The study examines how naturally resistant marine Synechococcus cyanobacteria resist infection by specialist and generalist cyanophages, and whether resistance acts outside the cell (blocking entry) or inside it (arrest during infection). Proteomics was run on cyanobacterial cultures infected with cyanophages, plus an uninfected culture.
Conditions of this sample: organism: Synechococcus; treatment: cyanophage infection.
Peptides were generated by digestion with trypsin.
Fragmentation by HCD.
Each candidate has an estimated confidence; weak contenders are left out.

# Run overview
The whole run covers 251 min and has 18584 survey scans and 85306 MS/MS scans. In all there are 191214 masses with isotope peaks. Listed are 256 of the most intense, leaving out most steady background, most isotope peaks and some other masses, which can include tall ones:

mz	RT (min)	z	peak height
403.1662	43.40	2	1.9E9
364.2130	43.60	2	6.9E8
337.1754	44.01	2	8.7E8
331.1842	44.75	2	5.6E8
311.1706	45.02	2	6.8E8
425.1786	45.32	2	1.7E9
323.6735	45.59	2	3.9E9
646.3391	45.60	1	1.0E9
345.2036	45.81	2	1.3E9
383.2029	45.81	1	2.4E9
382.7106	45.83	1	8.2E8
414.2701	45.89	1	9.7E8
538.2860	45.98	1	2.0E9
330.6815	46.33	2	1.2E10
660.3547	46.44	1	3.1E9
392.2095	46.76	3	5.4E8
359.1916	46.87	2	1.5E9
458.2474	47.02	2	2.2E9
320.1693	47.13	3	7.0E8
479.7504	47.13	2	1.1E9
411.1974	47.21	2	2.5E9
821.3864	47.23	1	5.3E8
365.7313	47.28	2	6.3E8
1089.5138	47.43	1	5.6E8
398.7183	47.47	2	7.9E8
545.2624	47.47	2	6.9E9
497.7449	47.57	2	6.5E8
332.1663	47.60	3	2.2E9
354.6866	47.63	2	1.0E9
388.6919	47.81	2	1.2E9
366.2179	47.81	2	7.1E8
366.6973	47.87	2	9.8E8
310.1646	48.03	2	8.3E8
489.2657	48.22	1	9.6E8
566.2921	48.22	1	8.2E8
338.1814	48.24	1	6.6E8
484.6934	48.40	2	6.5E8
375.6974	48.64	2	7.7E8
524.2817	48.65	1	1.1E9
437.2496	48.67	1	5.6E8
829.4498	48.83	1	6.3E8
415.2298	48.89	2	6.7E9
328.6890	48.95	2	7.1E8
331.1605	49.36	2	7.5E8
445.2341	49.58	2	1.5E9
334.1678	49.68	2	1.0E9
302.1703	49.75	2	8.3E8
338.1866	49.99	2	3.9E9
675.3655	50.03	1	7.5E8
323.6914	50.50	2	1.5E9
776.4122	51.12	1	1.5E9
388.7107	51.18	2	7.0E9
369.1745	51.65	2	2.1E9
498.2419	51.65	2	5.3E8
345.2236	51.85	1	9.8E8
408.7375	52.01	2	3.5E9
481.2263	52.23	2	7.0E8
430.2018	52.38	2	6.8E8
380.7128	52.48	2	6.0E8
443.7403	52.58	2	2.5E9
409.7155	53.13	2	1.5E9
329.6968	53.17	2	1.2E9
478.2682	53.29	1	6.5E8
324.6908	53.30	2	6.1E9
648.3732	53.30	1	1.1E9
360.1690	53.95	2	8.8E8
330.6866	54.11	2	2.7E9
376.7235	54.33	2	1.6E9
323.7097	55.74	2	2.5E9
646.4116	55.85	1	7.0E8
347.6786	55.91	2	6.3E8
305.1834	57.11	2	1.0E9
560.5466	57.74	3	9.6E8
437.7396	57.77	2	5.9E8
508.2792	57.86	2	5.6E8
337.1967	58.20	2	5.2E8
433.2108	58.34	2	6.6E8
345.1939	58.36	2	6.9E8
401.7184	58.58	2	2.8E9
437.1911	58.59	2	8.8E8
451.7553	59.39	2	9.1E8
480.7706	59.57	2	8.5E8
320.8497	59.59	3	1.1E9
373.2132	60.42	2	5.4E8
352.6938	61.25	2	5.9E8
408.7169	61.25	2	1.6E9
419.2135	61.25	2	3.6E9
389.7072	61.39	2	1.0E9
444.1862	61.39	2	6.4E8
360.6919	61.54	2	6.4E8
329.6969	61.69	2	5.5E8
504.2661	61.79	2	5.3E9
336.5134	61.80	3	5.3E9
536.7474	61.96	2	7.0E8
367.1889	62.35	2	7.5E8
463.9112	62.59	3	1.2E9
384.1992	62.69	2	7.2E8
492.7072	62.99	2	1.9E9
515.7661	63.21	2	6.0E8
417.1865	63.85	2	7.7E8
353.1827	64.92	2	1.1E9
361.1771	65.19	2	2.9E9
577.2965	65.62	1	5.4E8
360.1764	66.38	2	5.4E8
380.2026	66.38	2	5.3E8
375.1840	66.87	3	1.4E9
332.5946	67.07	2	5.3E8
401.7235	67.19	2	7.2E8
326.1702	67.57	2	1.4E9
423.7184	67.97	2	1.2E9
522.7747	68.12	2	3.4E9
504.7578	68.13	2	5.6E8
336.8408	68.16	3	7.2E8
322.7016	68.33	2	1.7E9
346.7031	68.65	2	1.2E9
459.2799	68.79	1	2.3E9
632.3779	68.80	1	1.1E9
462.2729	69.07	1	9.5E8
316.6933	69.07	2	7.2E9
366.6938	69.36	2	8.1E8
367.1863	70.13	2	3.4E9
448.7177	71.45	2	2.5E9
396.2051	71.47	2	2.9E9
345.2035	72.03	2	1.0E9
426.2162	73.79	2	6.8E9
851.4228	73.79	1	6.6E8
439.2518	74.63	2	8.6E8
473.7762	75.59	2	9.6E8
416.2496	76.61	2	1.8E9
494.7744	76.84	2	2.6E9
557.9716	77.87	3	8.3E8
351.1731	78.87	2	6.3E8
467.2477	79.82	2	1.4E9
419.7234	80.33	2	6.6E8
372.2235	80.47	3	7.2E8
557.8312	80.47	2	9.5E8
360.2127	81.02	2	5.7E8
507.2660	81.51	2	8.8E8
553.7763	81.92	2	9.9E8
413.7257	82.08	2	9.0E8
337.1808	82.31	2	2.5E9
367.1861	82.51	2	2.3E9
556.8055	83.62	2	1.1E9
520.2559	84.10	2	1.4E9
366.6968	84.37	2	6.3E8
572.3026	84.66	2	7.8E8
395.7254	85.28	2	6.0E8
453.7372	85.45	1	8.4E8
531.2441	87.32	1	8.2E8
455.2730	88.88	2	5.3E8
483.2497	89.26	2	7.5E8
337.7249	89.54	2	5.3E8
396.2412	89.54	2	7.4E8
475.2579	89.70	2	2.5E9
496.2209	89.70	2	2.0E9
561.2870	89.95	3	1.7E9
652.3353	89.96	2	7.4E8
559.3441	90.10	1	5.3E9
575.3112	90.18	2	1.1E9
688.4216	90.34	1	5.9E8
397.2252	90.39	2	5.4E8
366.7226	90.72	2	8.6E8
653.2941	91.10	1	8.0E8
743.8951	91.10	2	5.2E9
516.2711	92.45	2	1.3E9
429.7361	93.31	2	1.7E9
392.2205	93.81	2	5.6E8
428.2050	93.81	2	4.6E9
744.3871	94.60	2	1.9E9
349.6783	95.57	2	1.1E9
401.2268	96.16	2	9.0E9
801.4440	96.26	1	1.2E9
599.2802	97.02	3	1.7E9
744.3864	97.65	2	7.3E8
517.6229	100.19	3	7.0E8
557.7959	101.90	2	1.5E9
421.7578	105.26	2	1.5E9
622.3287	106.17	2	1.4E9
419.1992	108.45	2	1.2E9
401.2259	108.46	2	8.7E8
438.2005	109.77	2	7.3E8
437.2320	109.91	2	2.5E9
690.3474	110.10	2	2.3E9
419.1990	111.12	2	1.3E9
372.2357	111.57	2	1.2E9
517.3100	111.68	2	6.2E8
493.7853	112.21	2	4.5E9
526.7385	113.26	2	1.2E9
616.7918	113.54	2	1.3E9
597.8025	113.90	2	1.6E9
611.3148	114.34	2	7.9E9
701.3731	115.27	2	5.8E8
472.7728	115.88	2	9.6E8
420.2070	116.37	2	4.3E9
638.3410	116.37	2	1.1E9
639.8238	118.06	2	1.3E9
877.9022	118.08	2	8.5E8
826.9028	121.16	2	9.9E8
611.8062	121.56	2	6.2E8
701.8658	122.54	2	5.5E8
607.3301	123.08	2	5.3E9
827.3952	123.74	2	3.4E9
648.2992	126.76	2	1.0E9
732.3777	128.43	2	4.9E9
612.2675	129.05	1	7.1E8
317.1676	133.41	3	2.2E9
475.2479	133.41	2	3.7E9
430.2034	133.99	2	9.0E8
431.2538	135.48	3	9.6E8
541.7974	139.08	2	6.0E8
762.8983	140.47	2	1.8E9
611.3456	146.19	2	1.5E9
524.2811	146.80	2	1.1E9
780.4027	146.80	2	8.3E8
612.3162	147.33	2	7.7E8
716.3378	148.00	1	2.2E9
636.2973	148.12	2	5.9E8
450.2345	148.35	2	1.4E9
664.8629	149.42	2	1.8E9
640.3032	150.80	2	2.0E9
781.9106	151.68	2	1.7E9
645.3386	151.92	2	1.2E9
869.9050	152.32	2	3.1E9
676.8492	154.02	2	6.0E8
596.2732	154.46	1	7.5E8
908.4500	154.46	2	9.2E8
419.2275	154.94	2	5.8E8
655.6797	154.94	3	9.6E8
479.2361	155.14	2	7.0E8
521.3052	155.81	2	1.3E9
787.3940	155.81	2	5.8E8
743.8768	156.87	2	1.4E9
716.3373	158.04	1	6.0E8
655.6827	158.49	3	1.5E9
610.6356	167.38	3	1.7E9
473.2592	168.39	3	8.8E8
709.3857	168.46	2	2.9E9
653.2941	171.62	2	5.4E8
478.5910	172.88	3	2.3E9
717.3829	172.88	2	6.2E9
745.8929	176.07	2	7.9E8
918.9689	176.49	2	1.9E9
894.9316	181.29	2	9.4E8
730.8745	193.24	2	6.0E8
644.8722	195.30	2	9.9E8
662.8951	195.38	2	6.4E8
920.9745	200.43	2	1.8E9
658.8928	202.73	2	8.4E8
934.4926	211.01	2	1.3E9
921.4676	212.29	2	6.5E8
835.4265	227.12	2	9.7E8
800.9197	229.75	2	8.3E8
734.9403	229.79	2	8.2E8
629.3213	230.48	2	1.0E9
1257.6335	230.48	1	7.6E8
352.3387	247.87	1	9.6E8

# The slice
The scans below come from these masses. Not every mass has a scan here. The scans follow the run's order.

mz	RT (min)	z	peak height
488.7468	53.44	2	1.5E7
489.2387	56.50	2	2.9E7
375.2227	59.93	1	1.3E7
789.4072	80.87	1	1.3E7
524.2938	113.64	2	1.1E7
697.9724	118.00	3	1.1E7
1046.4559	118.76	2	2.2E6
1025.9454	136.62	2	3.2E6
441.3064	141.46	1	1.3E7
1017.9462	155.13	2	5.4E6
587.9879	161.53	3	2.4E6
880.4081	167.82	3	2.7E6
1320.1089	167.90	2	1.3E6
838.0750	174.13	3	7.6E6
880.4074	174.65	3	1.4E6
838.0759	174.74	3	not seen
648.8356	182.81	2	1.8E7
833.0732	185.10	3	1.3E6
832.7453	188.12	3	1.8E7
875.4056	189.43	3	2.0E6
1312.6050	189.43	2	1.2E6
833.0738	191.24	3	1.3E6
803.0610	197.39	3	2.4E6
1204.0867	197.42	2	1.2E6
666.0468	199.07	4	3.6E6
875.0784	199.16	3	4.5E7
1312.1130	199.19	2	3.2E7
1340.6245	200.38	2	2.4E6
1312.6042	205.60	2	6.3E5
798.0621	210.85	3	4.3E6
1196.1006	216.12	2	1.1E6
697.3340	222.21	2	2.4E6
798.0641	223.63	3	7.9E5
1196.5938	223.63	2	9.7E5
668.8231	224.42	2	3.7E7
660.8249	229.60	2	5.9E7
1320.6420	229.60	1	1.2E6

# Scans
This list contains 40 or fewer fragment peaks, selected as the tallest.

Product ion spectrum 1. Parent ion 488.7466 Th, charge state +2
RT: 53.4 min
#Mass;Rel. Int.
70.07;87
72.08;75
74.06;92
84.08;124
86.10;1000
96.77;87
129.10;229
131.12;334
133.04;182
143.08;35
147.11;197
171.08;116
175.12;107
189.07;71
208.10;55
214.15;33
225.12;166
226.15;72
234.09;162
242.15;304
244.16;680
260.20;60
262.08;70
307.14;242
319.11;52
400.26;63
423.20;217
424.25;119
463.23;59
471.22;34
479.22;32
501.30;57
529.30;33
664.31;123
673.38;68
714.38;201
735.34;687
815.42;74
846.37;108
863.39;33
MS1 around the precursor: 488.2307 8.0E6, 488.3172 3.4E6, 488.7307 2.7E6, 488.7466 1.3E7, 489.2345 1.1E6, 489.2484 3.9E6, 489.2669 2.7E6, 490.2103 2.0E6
Proposed peptides:
1) LQASNGVC[+57.0215]K	near certain, 99%
Fragment matches:
147.11  y1
307.14  y2
463.23  y4
664.31  y6
735.34  y7
863.39  y8
242.15  b2
129.10  y1-H2O
846.37  y8-NH3
423.20  y8-H2O 2+
225.12  b2-NH3
214.15  a2
72.08  Imm-V
84.08  Imm-K-NH3
86.10  Imm-L/I
133.04  Imm-C(cam)
Looks chimeric with: C[+57.0215]TGQEGVPK, charge 2, m/z 488.23; its peaks: y2 244.16, b2 262.08, b3 319.11, y4 400.26, y5 529.30, y7 714.38

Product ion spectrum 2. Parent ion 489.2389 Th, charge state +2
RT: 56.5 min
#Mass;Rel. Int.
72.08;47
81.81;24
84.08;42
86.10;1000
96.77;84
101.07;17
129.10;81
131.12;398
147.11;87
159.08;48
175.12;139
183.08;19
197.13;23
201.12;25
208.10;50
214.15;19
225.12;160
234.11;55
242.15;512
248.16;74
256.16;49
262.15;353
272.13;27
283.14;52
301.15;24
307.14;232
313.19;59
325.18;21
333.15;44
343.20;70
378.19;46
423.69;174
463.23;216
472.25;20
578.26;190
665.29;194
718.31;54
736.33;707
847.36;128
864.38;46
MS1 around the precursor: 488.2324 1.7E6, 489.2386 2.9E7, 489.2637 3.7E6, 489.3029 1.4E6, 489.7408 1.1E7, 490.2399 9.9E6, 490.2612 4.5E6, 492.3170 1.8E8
Relative to scan 1, this peptide measures about 0.98 Da heavier. Shared peaks include scan 1's b2, y1, y2 and y4. Moved by the same mass: that scan's y6 to 665.29, y7 to 736.33, y8 to 864.38.
Proposed peptides:
1) LQASN[+0.9840]GVC[+57.0215]K	near certain, 99%
Fragment matches:
147.11  y1
307.14  y2
463.23  y4
578.26  y5
665.29  y6
333.15  y6 2+
736.33  y7
864.38  y8
242.15  b2
313.19  b3
129.10  y1-H2O
718.31  y7-H2O
847.36  y8-NH3
423.69  y8-H2O 2+
225.12  b2-NH3
214.15  a2
159.08  internal-AS
72.08  Imm-V
84.08  Imm-K-NH3
86.10  Imm-L/I
101.07  Imm-Q

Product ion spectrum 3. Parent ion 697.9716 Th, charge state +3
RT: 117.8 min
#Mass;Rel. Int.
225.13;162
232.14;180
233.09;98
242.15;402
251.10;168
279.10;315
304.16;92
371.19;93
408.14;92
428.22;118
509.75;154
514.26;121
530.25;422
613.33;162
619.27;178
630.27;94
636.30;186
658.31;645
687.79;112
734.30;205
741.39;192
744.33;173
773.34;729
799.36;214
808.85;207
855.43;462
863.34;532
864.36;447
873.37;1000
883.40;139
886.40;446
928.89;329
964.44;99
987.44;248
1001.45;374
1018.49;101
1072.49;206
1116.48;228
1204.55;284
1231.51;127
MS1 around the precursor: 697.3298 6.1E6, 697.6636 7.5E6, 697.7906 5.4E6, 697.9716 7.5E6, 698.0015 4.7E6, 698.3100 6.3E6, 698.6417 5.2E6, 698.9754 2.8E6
Proposed peptides:
1) LQEELDAM[+57.0215]EIEGNSEDGR	long shot, 15%
2) LQEE[+57.0215]LDAMEIEGNSEDGR	long shot, 10%
3) LQE[+57.0215]ELDAMEIEGNSEDGR	long shot, 5%
4) LQEELD[+57.0215]AMEIEGNSEDGR	long shot, 5%
Fragment matches, taking the likeliest candidate:
734.30  y7
863.34  y8
242.15  b2
371.19  b3
987.44  b8
1116.48  b9

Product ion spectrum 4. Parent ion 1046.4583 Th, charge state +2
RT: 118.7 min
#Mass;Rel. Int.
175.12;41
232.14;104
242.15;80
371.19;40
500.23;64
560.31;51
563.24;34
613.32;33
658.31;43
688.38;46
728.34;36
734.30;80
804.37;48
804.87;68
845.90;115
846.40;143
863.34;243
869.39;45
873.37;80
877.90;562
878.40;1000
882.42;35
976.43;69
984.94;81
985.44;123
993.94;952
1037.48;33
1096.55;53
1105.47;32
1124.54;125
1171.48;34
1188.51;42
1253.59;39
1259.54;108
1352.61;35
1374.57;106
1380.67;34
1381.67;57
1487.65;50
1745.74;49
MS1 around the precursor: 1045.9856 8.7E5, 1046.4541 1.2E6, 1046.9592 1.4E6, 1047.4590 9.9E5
Proposed peptides: no reliable match

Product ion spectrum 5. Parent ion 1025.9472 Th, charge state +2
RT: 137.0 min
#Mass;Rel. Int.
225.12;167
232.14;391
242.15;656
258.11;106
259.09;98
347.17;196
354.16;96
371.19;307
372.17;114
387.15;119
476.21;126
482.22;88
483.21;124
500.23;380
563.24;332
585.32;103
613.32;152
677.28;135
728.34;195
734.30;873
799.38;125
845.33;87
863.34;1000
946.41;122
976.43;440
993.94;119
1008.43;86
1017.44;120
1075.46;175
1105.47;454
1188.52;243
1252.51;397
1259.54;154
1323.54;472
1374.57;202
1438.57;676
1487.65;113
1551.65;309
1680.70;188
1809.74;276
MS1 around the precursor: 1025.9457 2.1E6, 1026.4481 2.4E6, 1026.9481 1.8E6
Proposed peptides:
1) LQEELDAM[+15.9949]EIEGNSEDGR	near certain, 99%
Fragment matches:
232.14  y2
347.17  y3
476.21  y4
563.24  y5
677.28  y6
734.30  y7
863.34  y8
976.43  y9
1105.47  y10
1252.51  y11
1323.54  y12
1438.57  y13
1551.65  y14
1680.70  y15
1809.74  y16
242.15  b2
371.19  b3
500.23  b4
613.32  b5
728.34  b6
799.38  b7
946.41  b8
1075.46  b9
845.33  y8-H2O
1259.54  y12-CH4SO
1374.57  y13-CH4SO
1487.65  y14-CH4SO
225.12  b2-NH3
354.16  b3-NH3
482.22  b4-H2O
483.21  b4-NH3
585.32  a5
993.94  precursor-CH4SO 2+
1017.44  precursor-NH3 2+
258.11  internal-QE
259.09  internal-EE
372.17  internal-EEL
387.15  internal-QEE

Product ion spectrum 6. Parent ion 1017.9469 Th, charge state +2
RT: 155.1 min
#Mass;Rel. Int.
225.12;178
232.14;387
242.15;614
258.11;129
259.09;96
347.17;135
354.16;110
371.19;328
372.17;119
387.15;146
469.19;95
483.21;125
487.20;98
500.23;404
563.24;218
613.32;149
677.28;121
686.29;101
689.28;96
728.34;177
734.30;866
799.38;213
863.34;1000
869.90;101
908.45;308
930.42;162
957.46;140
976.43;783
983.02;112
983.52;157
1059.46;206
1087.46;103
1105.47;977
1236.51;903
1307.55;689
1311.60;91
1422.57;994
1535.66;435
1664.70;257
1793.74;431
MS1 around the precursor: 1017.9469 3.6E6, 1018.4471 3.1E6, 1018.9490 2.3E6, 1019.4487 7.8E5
Compared with scan 5, the neutral mass is about 16.00 Da lighter. The peaks in common include that scan's y2, y3, y5, y6, y7, y8, y9 and y10. Shifted by that mass: that scan's b8 to 930.42, b9 to 1059.46, y11 to 1236.51, y12 to 1307.55, y13 to 1422.57.
Proposed peptides:
1) LQEELDAMEIEGNSEDGR	near certain, 99%
Fragment matches:
232.14  y2
347.17  y3
563.24  y5
677.28  y6
734.30  y7
863.34  y8
976.43  y9
1105.47  y10
1236.51  y11
1307.55  y12
1422.57  y13
1535.66  y14
1664.70  y15
1793.74  y16
242.15  b2
371.19  b3
500.23  b4
613.32  b5
728.34  b6
799.38  b7
930.42  b8
1059.46  b9
1087.46  y10-H2O
225.12  b2-NH3
354.16  b3-NH3
483.21  b4-NH3
258.11  internal-QE
259.09  internal-EE
372.17  internal-EEL
387.15  internal-QEE
487.20  internal-EELD

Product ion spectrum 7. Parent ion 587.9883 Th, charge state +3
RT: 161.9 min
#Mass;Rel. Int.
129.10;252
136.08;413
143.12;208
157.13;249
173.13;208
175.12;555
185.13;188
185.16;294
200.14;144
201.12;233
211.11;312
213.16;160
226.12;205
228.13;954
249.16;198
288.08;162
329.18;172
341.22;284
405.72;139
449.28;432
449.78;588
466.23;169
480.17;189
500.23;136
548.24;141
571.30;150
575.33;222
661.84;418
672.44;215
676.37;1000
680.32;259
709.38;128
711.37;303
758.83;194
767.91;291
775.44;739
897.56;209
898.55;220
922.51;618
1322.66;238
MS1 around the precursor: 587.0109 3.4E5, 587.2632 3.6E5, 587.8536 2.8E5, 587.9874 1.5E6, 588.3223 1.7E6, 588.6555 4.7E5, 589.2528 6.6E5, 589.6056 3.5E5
Proposed peptides:
1) VQLVGDDLFVTNTK[+57.0215]R	likely, 70%
Fragment matches:
175.12  y1
575.33  y4
676.37  y5
775.44  y6
922.51  y7
1322.66  y11
661.84  y11 2+
711.37  y12 2+
767.91  y13 2+
228.13  b2
341.22  b3
211.11  b2-NH3
200.14  a2
173.13  internal-VT-CO
185.16  internal-LV-CO
201.12  internal-VT
213.16  internal-LV
288.08  internal-GDD

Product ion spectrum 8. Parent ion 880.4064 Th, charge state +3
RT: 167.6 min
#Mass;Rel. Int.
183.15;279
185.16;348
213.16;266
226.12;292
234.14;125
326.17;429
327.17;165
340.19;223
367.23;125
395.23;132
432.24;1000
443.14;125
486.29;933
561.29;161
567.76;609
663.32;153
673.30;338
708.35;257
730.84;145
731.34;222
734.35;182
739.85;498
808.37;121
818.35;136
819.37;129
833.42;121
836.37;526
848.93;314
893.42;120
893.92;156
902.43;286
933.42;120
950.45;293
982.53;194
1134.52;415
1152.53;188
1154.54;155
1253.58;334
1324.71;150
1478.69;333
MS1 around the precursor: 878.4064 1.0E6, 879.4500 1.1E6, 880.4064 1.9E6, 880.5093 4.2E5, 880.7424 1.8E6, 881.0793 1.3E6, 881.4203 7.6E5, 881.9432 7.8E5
Proposed peptides:
1) IVEESDYPIDPQTW[+15.9949]NQFEPTSK	very likely, 90%
Fragment matches:
234.14  y2
432.24  y4
561.29  y5
708.35  y6
950.45  y8
1152.53  y9
1253.58  y10
1478.69  y12
739.85  y12 2+
902.43  y15 2+
213.16  b2
673.30  b6
836.37  b7
933.42  b8
1134.52  y9-H2O
567.76  y9-H2O 2+
730.84  y12-H2O 2+
731.34  y12-NH3 2+
893.42  y15-H2O 2+
893.92  y15-NH3 2+
818.35  b7-H2O
185.16  a2
808.37  a7
226.12  internal-PQ
326.17  internal-PID
327.17  internal-PQT

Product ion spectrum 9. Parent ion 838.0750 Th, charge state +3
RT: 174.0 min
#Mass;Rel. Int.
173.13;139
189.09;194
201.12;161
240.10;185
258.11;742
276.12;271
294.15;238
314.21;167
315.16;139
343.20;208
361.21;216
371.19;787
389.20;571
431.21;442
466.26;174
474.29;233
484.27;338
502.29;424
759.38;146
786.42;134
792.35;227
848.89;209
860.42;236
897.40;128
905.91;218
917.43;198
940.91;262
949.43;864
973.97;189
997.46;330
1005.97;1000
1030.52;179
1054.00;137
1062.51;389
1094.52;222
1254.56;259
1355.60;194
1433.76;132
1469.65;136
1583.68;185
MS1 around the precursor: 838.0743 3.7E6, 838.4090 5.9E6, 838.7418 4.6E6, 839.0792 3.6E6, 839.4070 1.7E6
Proposed peptides:
1) TSSLIISNLNNTC[+57.0215]SFTNTIHM[+15.9949]K	near certain, 99%
Fragment matches:
294.15  y2
431.21  y3
759.38  y6
860.42  y7
1094.52  y9
1254.56  y10
1355.60  y11
1469.65  y12
1583.68  y13
792.35  y13 2+
848.89  y14 2+
905.91  y15 2+
949.43  y16 2+
1005.97  y17 2+
1062.51  y18 2+
189.09  b2
276.12  b3
389.20  b4
502.29  b5
897.40  y15-NH3 2+
917.43  y16-CH4SO 2+
940.91  y16-NH3 2+
973.97  y17-CH4SO 2+
997.46  y17-NH3 2+
1054.00  y18-NH3 2+
258.11  b3-H2O
371.19  b4-H2O
484.27  b5-H2O
361.21  a4
474.29  a5
173.13  internal-SL-CO
201.12  internal-SL
314.21  internal-SLI
315.16  internal-ISN

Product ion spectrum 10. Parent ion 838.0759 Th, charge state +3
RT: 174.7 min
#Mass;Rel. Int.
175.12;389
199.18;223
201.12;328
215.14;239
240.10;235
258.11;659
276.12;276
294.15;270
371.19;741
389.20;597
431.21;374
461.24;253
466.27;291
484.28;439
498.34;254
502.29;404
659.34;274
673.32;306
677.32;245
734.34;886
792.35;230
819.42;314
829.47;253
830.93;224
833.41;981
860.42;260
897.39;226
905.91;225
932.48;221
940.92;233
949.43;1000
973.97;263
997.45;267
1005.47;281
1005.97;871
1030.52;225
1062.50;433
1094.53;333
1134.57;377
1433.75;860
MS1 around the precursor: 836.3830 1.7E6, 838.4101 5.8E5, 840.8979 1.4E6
Same precursor as scan 9. The peaks in common include scan 9's y3, y7, y9, y13 2+, y15 2+, y16 2+, y17 2+ and y18 2+.
Proposed peptides:
1) TSSLIISNLNNTC[+57.0215]SFTNTIHM[+15.9949]K	very likely, 90%
Fragment matches:
294.15  y2
431.21  y3
860.42  y7
1094.53  y9
792.35  y13 2+
905.91  y15 2+
949.43  y16 2+
1005.97  y17 2+
1062.50  y18 2+
276.12  b3
389.20  b4
502.29  b5
897.39  y15-NH3 2+
940.92  y16-NH3 2+
973.97  y17-CH4SO 2+
997.45  y17-NH3 2+
1030.52  y18-CH4SO 2+
258.11  b3-H2O
371.19  b4-H2O
484.28  b5-H2O
201.12  internal-SL
215.14  internal-TI

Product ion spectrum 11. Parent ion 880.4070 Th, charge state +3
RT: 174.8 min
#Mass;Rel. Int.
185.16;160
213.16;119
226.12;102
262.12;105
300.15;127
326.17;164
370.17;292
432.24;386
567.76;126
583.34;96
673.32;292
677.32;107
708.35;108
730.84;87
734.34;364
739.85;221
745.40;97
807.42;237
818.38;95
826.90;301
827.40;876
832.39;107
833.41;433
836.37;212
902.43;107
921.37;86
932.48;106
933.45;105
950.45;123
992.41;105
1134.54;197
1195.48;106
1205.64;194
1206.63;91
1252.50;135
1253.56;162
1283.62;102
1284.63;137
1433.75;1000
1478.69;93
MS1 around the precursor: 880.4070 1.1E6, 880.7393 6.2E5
Proposed peptides:
1) IVEESDYPIDPQTW[+15.9949]NQFEPTSK	toss-up, 40%
Fragment matches:
432.24  y4
708.35  y6
950.45  y8
1478.69  y12
739.85  y12 2+
902.43  y15 2+
213.16  b2
836.37  b7
567.76  y9-H2O 2+
730.84  y12-H2O 2+
185.16  a2
326.17  internal-PID

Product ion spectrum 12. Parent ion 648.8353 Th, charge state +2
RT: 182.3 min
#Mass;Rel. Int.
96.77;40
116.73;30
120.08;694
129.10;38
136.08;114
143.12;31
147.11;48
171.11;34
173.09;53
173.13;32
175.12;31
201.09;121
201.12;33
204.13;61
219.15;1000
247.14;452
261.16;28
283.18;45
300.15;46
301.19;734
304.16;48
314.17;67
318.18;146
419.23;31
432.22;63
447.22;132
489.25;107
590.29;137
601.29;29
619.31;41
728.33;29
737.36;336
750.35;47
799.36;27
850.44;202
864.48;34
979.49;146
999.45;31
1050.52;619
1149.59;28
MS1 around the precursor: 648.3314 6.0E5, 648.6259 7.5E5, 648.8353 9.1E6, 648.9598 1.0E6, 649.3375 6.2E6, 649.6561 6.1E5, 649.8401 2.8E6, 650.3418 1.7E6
Proposed peptides:
1) FVAEIFTGMPGK	near certain, 99%
Fragment matches:
147.11  y1
204.13  y2
301.19  y3
432.22  y4
489.25  y5
590.29  y6
737.36  y7
850.44  y8
979.49  y9
1050.52  y10
1149.59  y11
247.14  b2
318.18  b3
447.22  b4
129.10  y1-H2O
283.18  y3-H2O
219.15  a2
143.12  internal-VA-CO
171.11  internal-VA
173.09  internal-AE-CO
201.09  internal-AE
261.16  internal-IF
300.15  internal-VAE
314.17  internal-AEI
120.08  Imm-F

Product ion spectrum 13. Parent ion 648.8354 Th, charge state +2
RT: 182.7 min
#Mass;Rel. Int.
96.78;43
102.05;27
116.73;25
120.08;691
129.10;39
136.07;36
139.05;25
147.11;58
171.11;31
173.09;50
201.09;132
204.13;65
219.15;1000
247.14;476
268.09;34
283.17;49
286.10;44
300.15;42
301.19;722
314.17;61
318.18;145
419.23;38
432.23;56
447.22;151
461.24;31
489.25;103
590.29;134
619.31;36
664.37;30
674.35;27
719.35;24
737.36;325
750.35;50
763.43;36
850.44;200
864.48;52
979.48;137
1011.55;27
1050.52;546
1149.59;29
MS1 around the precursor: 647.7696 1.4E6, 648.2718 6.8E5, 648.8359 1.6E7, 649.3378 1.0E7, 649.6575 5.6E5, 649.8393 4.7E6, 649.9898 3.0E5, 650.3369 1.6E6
The same precursor as scan 12 and at about the same time. The peaks in common include that scan's y4, y5, y6, y7, y8, y9, y10 and y11.
Proposed peptides:
1) FVAEIFTGMPGK	near certain, 99%
Fragment matches:
147.11  y1
204.13  y2
301.19  y3
432.23  y4
489.25  y5
590.29  y6
737.36  y7
850.44  y8
979.48  y9
1050.52  y10
1149.59  y11
247.14  b2
318.18  b3
447.22  b4
129.10  y1-H2O
283.17  y3-H2O
719.35  y7-H2O
219.15  a2
419.23  a4
171.11  internal-VA
173.09  internal-AE-CO
201.09  internal-AE
300.15  internal-VAE
314.17  internal-AEI
461.24  internal-AEIF
102.05  Imm-E
120.08  Imm-F

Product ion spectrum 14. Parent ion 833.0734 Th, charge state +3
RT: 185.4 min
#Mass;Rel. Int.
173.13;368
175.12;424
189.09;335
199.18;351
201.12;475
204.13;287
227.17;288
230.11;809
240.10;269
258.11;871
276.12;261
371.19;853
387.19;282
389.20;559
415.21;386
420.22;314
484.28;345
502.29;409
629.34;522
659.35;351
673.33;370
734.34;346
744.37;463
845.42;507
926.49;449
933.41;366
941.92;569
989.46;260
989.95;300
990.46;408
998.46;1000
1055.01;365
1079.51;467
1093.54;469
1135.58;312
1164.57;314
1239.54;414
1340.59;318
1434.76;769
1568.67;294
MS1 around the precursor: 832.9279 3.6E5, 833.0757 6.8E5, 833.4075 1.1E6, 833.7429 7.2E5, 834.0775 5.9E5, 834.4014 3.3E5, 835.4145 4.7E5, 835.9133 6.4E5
Against scan 9, the neutral mass is about 15.00 Da lighter. Shared peaks include scan 9's b2, b3, b4 and b5. Shifted by that mass: that scan's y6 to 744.37, y7 to 845.42, y9 to 1079.51, y10 to 1239.54, y11 to 1340.59.
Proposed peptides:
1) TSSLIISNLNNTC[+57.0215]SFTN[+0.9840]TIHMK	near certain, 98%
Fragment matches:
415.21  y3
629.34  y5
744.37  y6
845.42  y7
1079.51  y9
1239.54  y10
1340.59  y11
1568.67  y13
941.92  y16 2+
998.46  y17 2+
1055.01  y18 2+
189.09  b2
276.12  b3
389.20  b4
502.29  b5
933.41  y16-NH3 2+
989.46  y17-H2O 2+
989.95  y17-NH3 2+
258.11  b3-H2O
371.19  b4-H2O
484.28  b5-H2O
173.13  internal-SL-CO
199.18  internal-LI-CO
201.12  internal-SL
227.17  internal-LI
990.46  y17-NH3 2+ isotope

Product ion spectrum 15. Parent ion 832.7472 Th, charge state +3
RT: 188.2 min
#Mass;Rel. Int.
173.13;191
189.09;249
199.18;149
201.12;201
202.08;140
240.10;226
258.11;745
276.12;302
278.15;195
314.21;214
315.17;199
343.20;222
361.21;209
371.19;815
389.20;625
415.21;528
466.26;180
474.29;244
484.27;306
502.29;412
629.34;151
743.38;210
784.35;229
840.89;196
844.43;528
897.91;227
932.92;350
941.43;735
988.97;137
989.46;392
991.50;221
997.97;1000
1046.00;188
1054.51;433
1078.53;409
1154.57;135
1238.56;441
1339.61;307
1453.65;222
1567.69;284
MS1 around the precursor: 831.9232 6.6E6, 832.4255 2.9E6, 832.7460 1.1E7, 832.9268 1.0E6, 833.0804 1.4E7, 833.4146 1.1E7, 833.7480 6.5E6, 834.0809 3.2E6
Compared with scan 14, the neutral mass is about 0.98 Da lighter. The peaks in common include that scan's b2, b3, b4, b5, y3 and y5. Shifted by that mass: scan 14's y6 to 743.38, y7 to 844.43, y9 to 1078.53, y10 to 1238.56, y11 to 1339.61.
Proposed peptides:
1) TSSLIISNLNNTC[+57.0215]SFTNTIHMK	near certain, 99%
Fragment matches:
278.15  y2
415.21  y3
629.34  y5
743.38  y6
844.43  y7
991.50  y8
1078.53  y9
1238.56  y10
1339.61  y11
1453.65  y12
1567.69  y13
784.35  y13 2+
840.89  y14 2+
897.91  y15 2+
941.43  y16 2+
997.97  y17 2+
1054.51  y18 2+
1154.57  y20 2+
189.09  b2
276.12  b3
389.20  b4
502.29  b5
932.92  y16-NH3 2+
988.97  y17-H2O 2+
989.46  y17-NH3 2+
1046.00  y18-NH3 2+
258.11  b3-H2O
371.19  b4-H2O
484.27  b5-H2O
361.21  a4
474.29  a5
173.13  internal-SL-CO
201.12  internal-SL
202.08  internal-SN
314.21  internal-SLI
315.17  internal-ISN

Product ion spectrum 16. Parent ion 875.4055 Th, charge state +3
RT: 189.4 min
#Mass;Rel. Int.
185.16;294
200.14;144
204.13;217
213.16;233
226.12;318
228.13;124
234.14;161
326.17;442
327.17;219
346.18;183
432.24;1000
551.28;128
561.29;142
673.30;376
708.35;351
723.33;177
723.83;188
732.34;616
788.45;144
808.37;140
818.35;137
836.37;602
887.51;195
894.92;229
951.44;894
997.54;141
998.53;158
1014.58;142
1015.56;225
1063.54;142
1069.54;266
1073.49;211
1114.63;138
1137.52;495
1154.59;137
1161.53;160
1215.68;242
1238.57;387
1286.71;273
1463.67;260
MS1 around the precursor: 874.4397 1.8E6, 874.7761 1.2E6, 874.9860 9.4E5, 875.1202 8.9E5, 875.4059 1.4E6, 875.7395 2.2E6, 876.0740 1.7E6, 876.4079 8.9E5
Against scan 8, the neutral mass is about 15.00 Da lighter. The peaks in common include scan 8's b2, b6, b7, y2, y4, y5 and y6. Shifted by that mass, divided by the ion's charge: that scan's y9 to 1137.52, y10 to 1238.57, y12 to 1463.67, y12 2+ to 732.34, y15 2+ to 894.92.
Proposed peptides:
1) IVEESDYPIDPQTWN[+0.9840]QFEPTSK	likely, 75%
2) IVEESDYPIDPQTWNQ[+0.9840]FEPTSK	long shot, 25%
Fragment matches, taking the likeliest candidate:
234.14  y2
432.24  y4
561.29  y5
708.35  y6
951.44  y8
1137.52  y9
1238.57  y10
1463.67  y12
732.34  y12 2+
894.92  y15 2+
213.16  b2
673.30  b6
836.37  b7
1161.53  b10
723.33  y12-H2O 2+
723.83  y12-NH3 2+
818.35  b7-H2O
185.16  a2
808.37  a7
226.12  internal-PQ
326.17  internal-PID
327.17  internal-PQT
551.28  internal-PIDPQ

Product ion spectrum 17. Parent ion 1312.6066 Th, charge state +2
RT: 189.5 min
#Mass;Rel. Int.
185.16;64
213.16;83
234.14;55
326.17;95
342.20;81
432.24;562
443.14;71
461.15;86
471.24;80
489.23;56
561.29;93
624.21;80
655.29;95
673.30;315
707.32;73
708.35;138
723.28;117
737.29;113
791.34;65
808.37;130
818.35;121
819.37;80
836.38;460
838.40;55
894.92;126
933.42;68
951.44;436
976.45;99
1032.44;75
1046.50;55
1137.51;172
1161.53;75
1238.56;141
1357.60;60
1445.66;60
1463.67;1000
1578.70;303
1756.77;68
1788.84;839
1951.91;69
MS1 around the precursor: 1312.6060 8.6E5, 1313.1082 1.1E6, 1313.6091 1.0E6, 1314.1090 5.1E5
Against scan 8, this peptide measures about 15.00 Da lighter. The peaks in common include that scan's b2, b6, b8, y2, y4, y5 and y6. Moved by the same mass, divided by the ion's charge: scan 8's y9 to 1137.51, y10 to 1238.56, y12 to 1463.67, y15 2+ to 894.92.
Proposed peptides:
1) IVEESDYPIDPQTWN[+0.9840]QFEPTSK	likely, 75%
2) IVEESDYPIDPQTWNQ[+0.9840]FEPTSK	long shot, 25%
Fragment matches, taking the likeliest candidate:
234.14  y2
432.24  y4
561.29  y5
708.35  y6
951.44  y8
1137.51  y9
1238.56  y10
1463.67  y12
1578.70  y13
1788.84  y15
894.92  y15 2+
1951.91  y16
976.45  y16 2+
213.16  b2
342.20  b3
471.24  b4
673.30  b6
933.42  b8
1046.50  b9
1161.53  b10
1445.66  y12-H2O
655.29  b6-H2O
818.35  b7-H2O
185.16  a2
326.17  internal-PID
461.15  internal-EESD
489.23  internal-DYPI

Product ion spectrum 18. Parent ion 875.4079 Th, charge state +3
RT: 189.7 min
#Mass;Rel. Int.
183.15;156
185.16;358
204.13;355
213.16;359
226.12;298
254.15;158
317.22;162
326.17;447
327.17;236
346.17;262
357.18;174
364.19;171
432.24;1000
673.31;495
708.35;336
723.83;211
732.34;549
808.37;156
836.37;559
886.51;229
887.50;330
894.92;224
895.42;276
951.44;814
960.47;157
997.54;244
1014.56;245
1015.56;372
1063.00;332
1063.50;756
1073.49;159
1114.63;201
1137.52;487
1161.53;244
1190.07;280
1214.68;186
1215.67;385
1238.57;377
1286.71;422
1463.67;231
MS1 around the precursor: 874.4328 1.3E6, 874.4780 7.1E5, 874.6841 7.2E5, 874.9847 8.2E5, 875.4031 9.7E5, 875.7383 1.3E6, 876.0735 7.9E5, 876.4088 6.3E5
Relative to scan 8, this peptide measures about 15.00 Da lighter. The peaks in common include scan 8's b2, b7, y4 and y6. Shifted by that mass, divided by the ion's charge: scan 8's y9 to 1137.52, y10 to 1238.57, y12 to 1463.67, y12 2+ to 732.34, y15 2+ to 894.92.
Proposed peptides:
1) IVEESDYPIDPQTWN[+0.9840]QFEPTSK	toss-up, 60%
2) IVEESDYPIDPQTWNQ[+0.9840]FEPTSK	long shot, 25%
Fragment matches, taking the likeliest candidate:
432.24  y4
708.35  y6
951.44  y8
1137.52  y9
1238.57  y10
1463.67  y12
732.34  y12 2+
894.92  y15 2+
213.16  b2
836.37  b7
1161.53  b10
723.83  y12-NH3 2+
185.16  a2
808.37  a7
226.12  internal-PQ
326.17  internal-PID
327.17  internal-PQT
895.42  y15 2+ isotope

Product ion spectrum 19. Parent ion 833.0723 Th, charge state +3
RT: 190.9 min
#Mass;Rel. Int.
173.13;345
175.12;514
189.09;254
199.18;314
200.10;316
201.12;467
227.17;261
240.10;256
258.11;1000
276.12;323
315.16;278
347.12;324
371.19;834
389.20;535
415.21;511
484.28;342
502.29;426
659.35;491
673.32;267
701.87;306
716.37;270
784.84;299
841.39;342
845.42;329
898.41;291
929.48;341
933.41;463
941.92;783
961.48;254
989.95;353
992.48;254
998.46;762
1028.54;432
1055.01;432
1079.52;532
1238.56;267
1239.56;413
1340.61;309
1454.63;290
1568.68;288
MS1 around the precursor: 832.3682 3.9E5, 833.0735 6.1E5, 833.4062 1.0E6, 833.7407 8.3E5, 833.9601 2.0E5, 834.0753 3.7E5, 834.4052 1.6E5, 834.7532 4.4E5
Same precursor as scan 14, but 5 min later. The peaks in common include that scan's y7, y9, y10, y11, y13, y16 2+, y17 2+ and y18 2+.
Proposed peptides:
1) TSSLIISNLNNTC[+57.0215]SFTN[+0.9840]TIHMK	very likely, 90%
Fragment matches:
415.21  y3
845.42  y7
992.48  y8
1079.52  y9
1239.56  y10
1340.61  y11
1454.63  y12
1568.68  y13
784.84  y13 2+
841.39  y14 2+
898.41  y15 2+
941.92  y16 2+
998.46  y17 2+
1055.01  y18 2+
189.09  b2
276.12  b3
389.20  b4
502.29  b5
933.41  y16-NH3 2+
989.95  y17-NH3 2+
258.11  b3-H2O
371.19  b4-H2O
484.28  b5-H2O
173.13  internal-SL-CO
199.18  internal-LI-CO
201.12  internal-SL
227.17  internal-LI
315.16  internal-ISN

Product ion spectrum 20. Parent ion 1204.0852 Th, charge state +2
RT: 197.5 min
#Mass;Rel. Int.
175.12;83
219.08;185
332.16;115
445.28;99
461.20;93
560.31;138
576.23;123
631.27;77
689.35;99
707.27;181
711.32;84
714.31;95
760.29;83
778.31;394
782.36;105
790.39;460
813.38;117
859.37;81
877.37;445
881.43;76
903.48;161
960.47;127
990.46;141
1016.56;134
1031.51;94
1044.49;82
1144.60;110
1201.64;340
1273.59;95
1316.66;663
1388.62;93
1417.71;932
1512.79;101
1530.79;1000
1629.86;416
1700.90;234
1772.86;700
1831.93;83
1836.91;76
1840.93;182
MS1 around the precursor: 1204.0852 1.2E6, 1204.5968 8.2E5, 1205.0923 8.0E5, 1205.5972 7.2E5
Proposed peptides:
1) AM[+15.9949]IEDMAVLTN[+0.9840]GQLITEDQGLK	near certain, 99%
Fragment matches:
445.28  y4
560.31  y5
790.39  y7
903.48  y8
1016.56  y9
1201.64  y11
1316.66  y12
1417.71  y13
1530.79  y14
1629.86  y15
1700.90  y16
1831.93  y17
219.08  b2
332.16  b3
461.20  b4
576.23  b5
707.27  b6
778.31  b7
877.37  b8
990.46  b9
1512.79  y14-H2O
714.31  b7-CH4SO
760.29  b7-H2O
813.38  b8-CH4SO
859.37  b8-H2O

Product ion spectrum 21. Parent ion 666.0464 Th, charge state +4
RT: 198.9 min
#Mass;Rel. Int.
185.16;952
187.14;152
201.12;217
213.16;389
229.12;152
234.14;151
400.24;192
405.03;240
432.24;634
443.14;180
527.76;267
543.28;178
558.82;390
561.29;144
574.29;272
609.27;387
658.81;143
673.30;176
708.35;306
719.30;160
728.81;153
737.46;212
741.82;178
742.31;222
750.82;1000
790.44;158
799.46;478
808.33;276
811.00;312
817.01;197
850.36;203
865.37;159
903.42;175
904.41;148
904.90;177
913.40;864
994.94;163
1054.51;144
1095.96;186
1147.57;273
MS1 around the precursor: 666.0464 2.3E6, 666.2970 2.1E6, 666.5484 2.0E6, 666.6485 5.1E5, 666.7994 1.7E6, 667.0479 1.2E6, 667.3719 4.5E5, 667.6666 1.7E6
Proposed peptides:
1) IVEESDYPIDPQTWNQFEPTSK + a calcium ion in place of two protons (+37.947 Da) (site open)	toss-up, 40%
Fragment matches:
234.14  y2
432.24  y4
561.29  y5
708.35  y6
808.33  y13 2+
913.40  y15 2+
994.94  y16 2+
1095.96  y18 2+
213.16  b2
673.30  b6
543.28  y5-H2O
904.41  y15-H2O 2+
904.90  y15-NH3 2+
185.16  a2
201.12  internal-VE-CO
229.12  internal-VE

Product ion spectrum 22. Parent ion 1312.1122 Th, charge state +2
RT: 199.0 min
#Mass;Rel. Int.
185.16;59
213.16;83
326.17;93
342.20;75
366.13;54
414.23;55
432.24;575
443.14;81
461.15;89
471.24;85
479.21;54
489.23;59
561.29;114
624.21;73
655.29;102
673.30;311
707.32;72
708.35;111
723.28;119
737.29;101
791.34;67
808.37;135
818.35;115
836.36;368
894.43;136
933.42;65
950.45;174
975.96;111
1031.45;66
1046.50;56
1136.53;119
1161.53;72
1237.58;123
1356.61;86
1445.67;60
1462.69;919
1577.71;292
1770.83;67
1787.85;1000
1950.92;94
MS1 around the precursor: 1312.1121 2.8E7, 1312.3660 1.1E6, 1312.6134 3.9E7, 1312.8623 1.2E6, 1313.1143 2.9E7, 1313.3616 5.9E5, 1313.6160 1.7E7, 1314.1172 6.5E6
Relative to scan 8, the neutral mass is about 15.99 Da lighter. Shared peaks include scan 8's b2, b6, b7, b8, y4, y5, y6 and y8. Shifted by that mass, divided by the ion's charge: scan 8's y9 to 1136.53, y10 to 1237.58, y12 to 1462.69, y15 2+ to 894.43.
Proposed peptides:
1) IVEESDYPIDPQTWNQFEPTSK	near certain, 99%
Fragment matches:
432.24  y4
561.29  y5
708.35  y6
950.45  y8
1136.53  y9
1237.58  y10
1462.69  y12
1577.71  y13
1787.85  y15
894.43  y15 2+
1950.92  y16
975.96  y16 2+
213.16  b2
342.20  b3
471.24  b4
673.30  b6
836.36  b7
933.42  b8
1046.50  b9
1161.53  b10
414.23  y4-H2O
1445.67  y12-NH3
1770.83  y15-NH3
655.29  b6-H2O
818.35  b7-H2O
185.16  a2
808.37  a7
326.17  internal-PID
366.13  internal-SDY
461.15  internal-EESD
489.23  internal-DYPI

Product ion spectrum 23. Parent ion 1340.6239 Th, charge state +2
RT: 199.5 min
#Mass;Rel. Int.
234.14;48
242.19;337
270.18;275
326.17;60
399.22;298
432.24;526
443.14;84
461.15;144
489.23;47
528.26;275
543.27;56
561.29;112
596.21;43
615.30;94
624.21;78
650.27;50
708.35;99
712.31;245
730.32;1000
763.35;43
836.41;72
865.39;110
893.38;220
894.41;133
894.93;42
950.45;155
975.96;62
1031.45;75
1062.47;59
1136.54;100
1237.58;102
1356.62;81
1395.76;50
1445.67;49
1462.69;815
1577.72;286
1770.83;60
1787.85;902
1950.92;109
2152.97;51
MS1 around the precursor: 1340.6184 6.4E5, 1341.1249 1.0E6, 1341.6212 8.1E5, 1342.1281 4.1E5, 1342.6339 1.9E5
Compared with scan 22, the neutral mass is about 57.02 Da heavier. Shared peaks include scan 22's y8, y9, y10, y12, y13, y15, y16 and y16 2+. Shifted by that mass: scan 22's b2 to 270.18, b3 to 399.22, b4 to 528.26, b6 to 730.32, b7 to 893.38.
Proposed peptides:
1) [+57.0215]-IVEESDYPIDPQTWNQFEPTSK	likely, 75%
Fragment matches:
234.14  y2
432.24  y4
561.29  y5
708.35  y6
836.41  y7
950.45  y8
1136.54  y9
1237.58  y10
1462.69  y12
1577.72  y13
1787.85  y15
1950.92  y16
975.96  y16 2+
2152.97  y18
270.18  b2
399.22  b3
528.26  b4
615.30  b5
730.32  b6
893.38  b7
543.27  y5-H2O
1445.67  y12-NH3
1770.83  y15-NH3
712.31  b6-H2O
242.19  a2
865.39  a7
326.17  internal-PID
461.15  internal-EESD
489.23  internal-DYPI

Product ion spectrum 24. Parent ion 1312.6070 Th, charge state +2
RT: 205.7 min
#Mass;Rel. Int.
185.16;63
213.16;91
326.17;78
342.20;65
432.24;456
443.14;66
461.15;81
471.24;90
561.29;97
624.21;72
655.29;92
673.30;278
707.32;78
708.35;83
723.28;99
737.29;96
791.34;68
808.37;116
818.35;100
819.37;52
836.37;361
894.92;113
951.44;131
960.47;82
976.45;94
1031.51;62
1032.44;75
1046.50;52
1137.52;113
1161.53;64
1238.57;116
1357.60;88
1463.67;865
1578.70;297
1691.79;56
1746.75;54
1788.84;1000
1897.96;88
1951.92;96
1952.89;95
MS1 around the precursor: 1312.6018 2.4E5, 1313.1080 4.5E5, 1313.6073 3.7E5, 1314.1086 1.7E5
Compared with scan 22, the neutral mass is about 0.99 Da heavier. Recurring here: scan 22's b4, b6, b7, b9, b10, y4, y5 and y6. Shifted by that mass: that scan's y8 to 951.44, y9 to 1137.52, y10 to 1238.57, y12 to 1463.67, y13 to 1578.70.
Proposed peptides:
1) IVEESDYPIDPQTWN[+0.9840]QFEPTSK	likely, 70%
2) IVEESDYPIDPQTWNQ[+0.9840]FEPTSK	long shot, 30%
Fragment matches, taking the likeliest candidate:
432.24  y4
561.29  y5
708.35  y6
951.44  y8
1137.52  y9
1238.57  y10
1463.67  y12
1578.70  y13
1691.79  y14
1788.84  y15
894.92  y15 2+
1951.92  y16
976.45  y16 2+
213.16  b2
342.20  b3
471.24  b4
673.30  b6
836.37  b7
1046.50  b9
1161.53  b10
655.29  b6-H2O
818.35  b7-H2O
185.16  a2
808.37  a7
326.17  internal-PID
461.15  internal-EESD

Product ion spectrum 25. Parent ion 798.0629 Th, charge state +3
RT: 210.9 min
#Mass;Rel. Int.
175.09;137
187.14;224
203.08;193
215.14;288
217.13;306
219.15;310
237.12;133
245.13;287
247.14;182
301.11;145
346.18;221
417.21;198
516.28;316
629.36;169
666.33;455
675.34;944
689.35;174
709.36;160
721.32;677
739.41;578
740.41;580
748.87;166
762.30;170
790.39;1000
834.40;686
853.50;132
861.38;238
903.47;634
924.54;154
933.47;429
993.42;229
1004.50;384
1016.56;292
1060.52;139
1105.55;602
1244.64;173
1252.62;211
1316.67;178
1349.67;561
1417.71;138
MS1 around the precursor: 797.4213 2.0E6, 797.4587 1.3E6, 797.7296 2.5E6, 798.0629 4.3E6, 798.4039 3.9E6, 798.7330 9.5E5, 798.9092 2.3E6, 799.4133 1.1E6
Proposed peptides:
1) AMIEDMAVLTN[+0.9840]GQLITEDQGLK at M+1	very likely, 85%
Fragment matches:
689.35  y6
790.39  y7
903.47  y8
1016.56  y9
1316.67  y12
1417.71  y13
709.36  y13 2+
203.08  b2
861.38  b8
175.09  a2
301.11  internal-N[+0.9840]GQ

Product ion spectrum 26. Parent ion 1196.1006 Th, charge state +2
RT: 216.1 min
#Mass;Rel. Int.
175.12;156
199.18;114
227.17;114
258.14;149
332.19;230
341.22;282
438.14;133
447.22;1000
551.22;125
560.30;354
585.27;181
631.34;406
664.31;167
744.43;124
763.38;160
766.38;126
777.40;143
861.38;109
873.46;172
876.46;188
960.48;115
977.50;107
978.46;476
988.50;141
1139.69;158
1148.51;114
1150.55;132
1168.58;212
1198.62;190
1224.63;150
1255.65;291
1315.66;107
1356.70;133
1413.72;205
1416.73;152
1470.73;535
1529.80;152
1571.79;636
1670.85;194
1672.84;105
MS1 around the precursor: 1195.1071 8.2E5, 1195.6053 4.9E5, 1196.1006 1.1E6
Proposed peptides:
1) AMIEDMAVLTNGQLITEDQGLK at M+1	toss-up, 60%
Fragment matches:
560.30  y5
1315.66  y12
1416.73  y13
1529.80  y14
861.38  b8

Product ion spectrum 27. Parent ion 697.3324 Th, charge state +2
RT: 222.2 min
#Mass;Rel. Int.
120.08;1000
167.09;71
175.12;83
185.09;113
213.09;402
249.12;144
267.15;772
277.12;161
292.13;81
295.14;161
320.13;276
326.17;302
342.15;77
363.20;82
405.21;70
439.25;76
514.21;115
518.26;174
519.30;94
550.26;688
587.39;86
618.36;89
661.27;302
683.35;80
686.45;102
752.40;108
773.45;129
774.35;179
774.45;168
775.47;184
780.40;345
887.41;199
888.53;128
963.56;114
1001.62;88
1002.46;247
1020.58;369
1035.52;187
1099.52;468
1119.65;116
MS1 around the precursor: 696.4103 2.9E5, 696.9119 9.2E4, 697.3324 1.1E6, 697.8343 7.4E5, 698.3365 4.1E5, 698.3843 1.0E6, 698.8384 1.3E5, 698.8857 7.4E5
Proposed peptides:
1) FFPDLLFH[+57.0215]PM[+15.9949]G	very likely, 85%
Fragment matches:
320.13  y3
514.21  y4
661.27  y5
774.35  y6
1002.46  y8
1099.52  y9
550.26  y9 2+
295.14  b2
1035.52  y9-CH4SO
518.26  y9-CH4SO 2+
267.15  a2
185.09  internal-PD-CO
213.09  internal-PD
326.17  internal-PDL
342.15  internal-FH[+57.0215]
439.25  internal-PDLL
780.40  internal-PDLLFH[+57.0215]
120.08  Imm-F

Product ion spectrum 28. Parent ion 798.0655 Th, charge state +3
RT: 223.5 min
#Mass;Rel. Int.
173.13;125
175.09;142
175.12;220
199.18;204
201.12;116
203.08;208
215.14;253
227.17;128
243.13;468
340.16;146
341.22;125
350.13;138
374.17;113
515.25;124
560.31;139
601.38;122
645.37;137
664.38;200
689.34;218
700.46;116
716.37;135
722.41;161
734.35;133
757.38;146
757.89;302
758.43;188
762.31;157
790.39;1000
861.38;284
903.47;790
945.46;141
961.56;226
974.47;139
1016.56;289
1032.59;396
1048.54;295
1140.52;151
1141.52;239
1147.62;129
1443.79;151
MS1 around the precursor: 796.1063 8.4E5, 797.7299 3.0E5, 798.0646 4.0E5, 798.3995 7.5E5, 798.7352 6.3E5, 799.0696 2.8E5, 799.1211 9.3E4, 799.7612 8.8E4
Proposed peptides:
1) AMIEDMAVLTN[+0.9840]GQLITEDQGLK at M+1	likely, 80%
2) AMIEDMAVLTNGQLITEDQGLK at M+2	long shot, 5%
Fragment matches, taking the likeliest candidate:
689.34  y6
790.39  y7
903.47  y8
1016.56  y9
203.08  b2
762.31  b7
861.38  b8
974.47  b9
757.38  y14-NH3 2+
175.09  a2
374.17  internal-MIE
757.89  y14-NH3 2+ isotope

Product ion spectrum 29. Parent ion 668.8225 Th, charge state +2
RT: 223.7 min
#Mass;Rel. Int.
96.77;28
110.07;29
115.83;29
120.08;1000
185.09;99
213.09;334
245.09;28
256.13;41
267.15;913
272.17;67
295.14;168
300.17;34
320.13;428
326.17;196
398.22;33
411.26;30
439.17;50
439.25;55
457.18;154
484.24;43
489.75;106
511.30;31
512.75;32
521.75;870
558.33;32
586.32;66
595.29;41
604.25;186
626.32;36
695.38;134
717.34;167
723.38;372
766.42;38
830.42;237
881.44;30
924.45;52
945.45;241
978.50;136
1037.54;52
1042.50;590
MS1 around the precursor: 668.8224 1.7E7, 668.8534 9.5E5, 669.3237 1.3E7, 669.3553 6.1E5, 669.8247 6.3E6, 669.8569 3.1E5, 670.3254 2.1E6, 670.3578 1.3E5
Against scan 27, this peptide measures about 57.02 Da lighter. Shared peaks include that scan's b2 and y3. Shifted by that mass: scan 27's y4 to 457.18, y5 to 604.25, y6 to 717.34, y8 to 945.45, y9 to 1042.50.
Proposed peptides:
1) FFPDLLFHPM[+15.9949]G	near certain, 99%
Fragment matches:
320.13  y3
457.18  y4
604.25  y5
717.34  y6
830.42  y7
945.45  y8
1042.50  y9
521.75  y9 2+
595.29  y10 2+
295.14  b2
256.13  y3-CH4SO
439.17  y4-H2O
766.42  y7-CH4SO
978.50  y9-CH4SO
489.75  y9-CH4SO 2+
512.75  y9-H2O 2+
267.15  a2
185.09  internal-PD-CO
213.09  internal-PD
245.09  internal-PM[+15.9949]
326.17  internal-PDL
398.22  internal-LFH
439.25  internal-PDLL
511.30  internal-LLFH
586.32  internal-PDLLF
723.38  internal-PDLLFH
110.07  Imm-H
120.08  Imm-F

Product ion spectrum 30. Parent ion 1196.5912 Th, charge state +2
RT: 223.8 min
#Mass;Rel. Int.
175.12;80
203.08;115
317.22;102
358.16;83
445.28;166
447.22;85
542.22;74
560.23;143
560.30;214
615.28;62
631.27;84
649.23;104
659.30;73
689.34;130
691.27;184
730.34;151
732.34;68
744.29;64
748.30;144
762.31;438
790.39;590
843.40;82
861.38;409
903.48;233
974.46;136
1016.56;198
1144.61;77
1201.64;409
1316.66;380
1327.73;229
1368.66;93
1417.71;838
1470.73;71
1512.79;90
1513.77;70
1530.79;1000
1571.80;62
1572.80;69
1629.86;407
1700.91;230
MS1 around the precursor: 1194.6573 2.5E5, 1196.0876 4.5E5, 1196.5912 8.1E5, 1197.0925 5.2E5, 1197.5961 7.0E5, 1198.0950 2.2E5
Proposed peptides:
1) AMIEDMAVLTN[+0.9840]GQLITEDQGLK at M+1	very likely, 90%
Fragment matches:
317.22  y3
445.28  y4
560.30  y5
689.34  y6
790.39  y7
903.48  y8
1016.56  y9
1144.61  y10
1201.64  y11
1316.66  y12
1417.71  y13
1530.79  y14
1629.86  y15
1700.91  y16
203.08  b2
560.23  b5
691.27  b6
762.31  b7
861.38  b8
974.46  b9
1512.79  y14-H2O
1513.77  y14-NH3
542.22  b5-H2O
358.16  internal-IED

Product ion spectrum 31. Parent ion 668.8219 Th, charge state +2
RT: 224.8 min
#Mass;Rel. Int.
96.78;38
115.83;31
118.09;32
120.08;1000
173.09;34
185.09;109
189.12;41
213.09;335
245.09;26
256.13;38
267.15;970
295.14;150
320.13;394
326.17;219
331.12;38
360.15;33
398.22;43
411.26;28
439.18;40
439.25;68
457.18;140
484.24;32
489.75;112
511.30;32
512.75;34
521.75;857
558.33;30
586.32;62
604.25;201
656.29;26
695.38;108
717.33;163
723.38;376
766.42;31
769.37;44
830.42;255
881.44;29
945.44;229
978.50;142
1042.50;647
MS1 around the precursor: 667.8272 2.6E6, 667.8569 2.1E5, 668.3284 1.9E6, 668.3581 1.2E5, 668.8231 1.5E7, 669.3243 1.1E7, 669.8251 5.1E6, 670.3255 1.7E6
The same precursor as scan 29. The peaks in common include scan 29's y3, y4, y5, y6, y7, y8, y9 and y9 2+.
Proposed peptides:
1) FFPDLLFHPM[+15.9949]G	near certain, 99%
Fragment matches:
320.13  y3
457.18  y4
604.25  y5
717.33  y6
830.42  y7
945.44  y8
1042.50  y9
521.75  y9 2+
295.14  b2
256.13  y3-CH4SO
766.42  y7-CH4SO
881.44  y8-CH4SO
978.50  y9-CH4SO
489.75  y9-CH4SO 2+
512.75  y9-H2O 2+
267.15  a2
185.09  internal-PD-CO
213.09  internal-PD
245.09  internal-PM[+15.9949]
326.17  internal-PDL
360.15  internal-FPD
398.22  internal-LFH
439.25  internal-PDLL
511.30  internal-LLFH
586.32  internal-PDLLF
723.38  internal-PDLLFH
120.08  Imm-F

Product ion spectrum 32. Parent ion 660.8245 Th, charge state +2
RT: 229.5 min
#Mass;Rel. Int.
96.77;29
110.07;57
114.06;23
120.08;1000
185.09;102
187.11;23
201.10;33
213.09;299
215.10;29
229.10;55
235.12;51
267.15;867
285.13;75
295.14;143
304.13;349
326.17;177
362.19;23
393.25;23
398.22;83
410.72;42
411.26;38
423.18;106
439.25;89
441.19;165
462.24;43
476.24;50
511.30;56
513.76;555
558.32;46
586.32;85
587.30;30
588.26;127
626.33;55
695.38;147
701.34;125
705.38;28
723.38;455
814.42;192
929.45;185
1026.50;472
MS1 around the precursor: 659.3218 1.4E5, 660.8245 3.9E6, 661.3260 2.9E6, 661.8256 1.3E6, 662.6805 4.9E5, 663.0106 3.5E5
Relative to scan 31, this peptide measures about 15.99 Da lighter. The peaks in common include scan 31's b2. Shifted by that mass: that scan's y3 to 304.13, y4 to 441.19, y5 to 588.26, y6 to 701.34, y7 to 814.42.
Proposed peptides:
1) FFPDLLFHPMG	near certain, 99%
Fragment matches:
304.13  y3
441.19  y4
588.26  y5
701.34  y6
814.42  y7
929.45  y8
1026.50  y9
513.76  y9 2+
295.14  b2
423.18  y4-H2O
267.15  a2
185.09  internal-PD-CO
201.10  internal-PM-CO
213.09  internal-PD
229.10  internal-PM
235.12  internal-HP
285.13  internal-FH
326.17  internal-PDL
398.22  internal-LFH
439.25  internal-PDLL
511.30  internal-LLFH
586.32  internal-PDLLF
723.38  internal-PDLLFH
110.07  Imm-H
120.08  Imm-F

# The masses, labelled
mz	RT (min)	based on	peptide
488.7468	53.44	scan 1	LQASNGVC[+57.0215]K
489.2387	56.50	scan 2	LQASN[+0.9840]GVC[+57.0215]K
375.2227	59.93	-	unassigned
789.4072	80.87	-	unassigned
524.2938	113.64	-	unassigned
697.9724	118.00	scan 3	LQEELDAM[+57.0215]EIEGNSEDGR (only a guess)
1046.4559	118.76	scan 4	unassigned
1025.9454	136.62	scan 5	LQEELDAM[+15.9949]EIEGNSEDGR
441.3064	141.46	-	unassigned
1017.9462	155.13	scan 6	LQEELDAMEIEGNSEDGR
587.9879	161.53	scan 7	VQLVGDDLFVTNTK[+57.0215]R (uncertain)
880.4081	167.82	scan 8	IVEESDYPIDPQTW[+15.9949]NQFEPTSK
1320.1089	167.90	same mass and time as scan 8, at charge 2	IVEESDYPIDPQTW[+15.9949]NQFEPTSK
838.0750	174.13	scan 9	TSSLIISNLNNTC[+57.0215]SFTNTIHM[+15.9949]K
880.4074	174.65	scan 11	IVEESDYPIDPQTW[+15.9949]NQFEPTSK (only a guess)
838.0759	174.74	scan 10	TSSLIISNLNNTC[+57.0215]SFTNTIHM[+15.9949]K
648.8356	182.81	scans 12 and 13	FVAEIFTGMPGK
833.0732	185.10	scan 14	TSSLIISNLNNTC[+57.0215]SFTN[+0.9840]TIHMK
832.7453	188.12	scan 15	TSSLIISNLNNTC[+57.0215]SFTNTIHMK
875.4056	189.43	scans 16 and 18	IVEESDYPIDPQTWN[+0.9840]QFEPTSK (site uncertain)
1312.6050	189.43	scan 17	IVEESDYPIDPQTWN[+0.9840]QFEPTSK (site uncertain)
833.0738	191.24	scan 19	TSSLIISNLNNTC[+57.0215]SFTN[+0.9840]TIHMK
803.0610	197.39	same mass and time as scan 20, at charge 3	AM[+15.9949]IEDMAVLTN[+0.9840]GQLITEDQGLK
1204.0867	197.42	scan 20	AM[+15.9949]IEDMAVLTN[+0.9840]GQLITEDQGLK
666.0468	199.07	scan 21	IVEESDYPIDPQTWNQFEPTSK plus a calcium ion in place of two protons (+37.947 Da), site not determined (only a guess)
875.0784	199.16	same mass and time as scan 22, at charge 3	IVEESDYPIDPQTWNQFEPTSK
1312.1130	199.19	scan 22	IVEESDYPIDPQTWNQFEPTSK
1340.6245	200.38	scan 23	[+57.0215]-IVEESDYPIDPQTWNQFEPTSK (uncertain)
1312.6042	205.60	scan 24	IVEESDYPIDPQTWN[+0.9840]QFEPTSK (site uncertain)
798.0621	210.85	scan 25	AMIEDMAVLTN[+0.9840]GQLITEDQGLK at M+1
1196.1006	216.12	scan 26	AMIEDMAVLTNGQLITEDQGLK at M+1 (uncertain)
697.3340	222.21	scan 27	FFPDLLFH[+57.0215]PM[+15.9949]G
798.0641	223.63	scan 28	AMIEDMAVLTN[+0.9840]GQLITEDQGLK at M+1 (uncertain)
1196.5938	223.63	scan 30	AMIEDMAVLTN[+0.9840]GQLITEDQGLK at M+1
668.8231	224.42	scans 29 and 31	FFPDLLFHPM[+15.9949]G
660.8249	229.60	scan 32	FFPDLLFHPMG
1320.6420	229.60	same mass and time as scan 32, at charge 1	FFPDLLFHPMG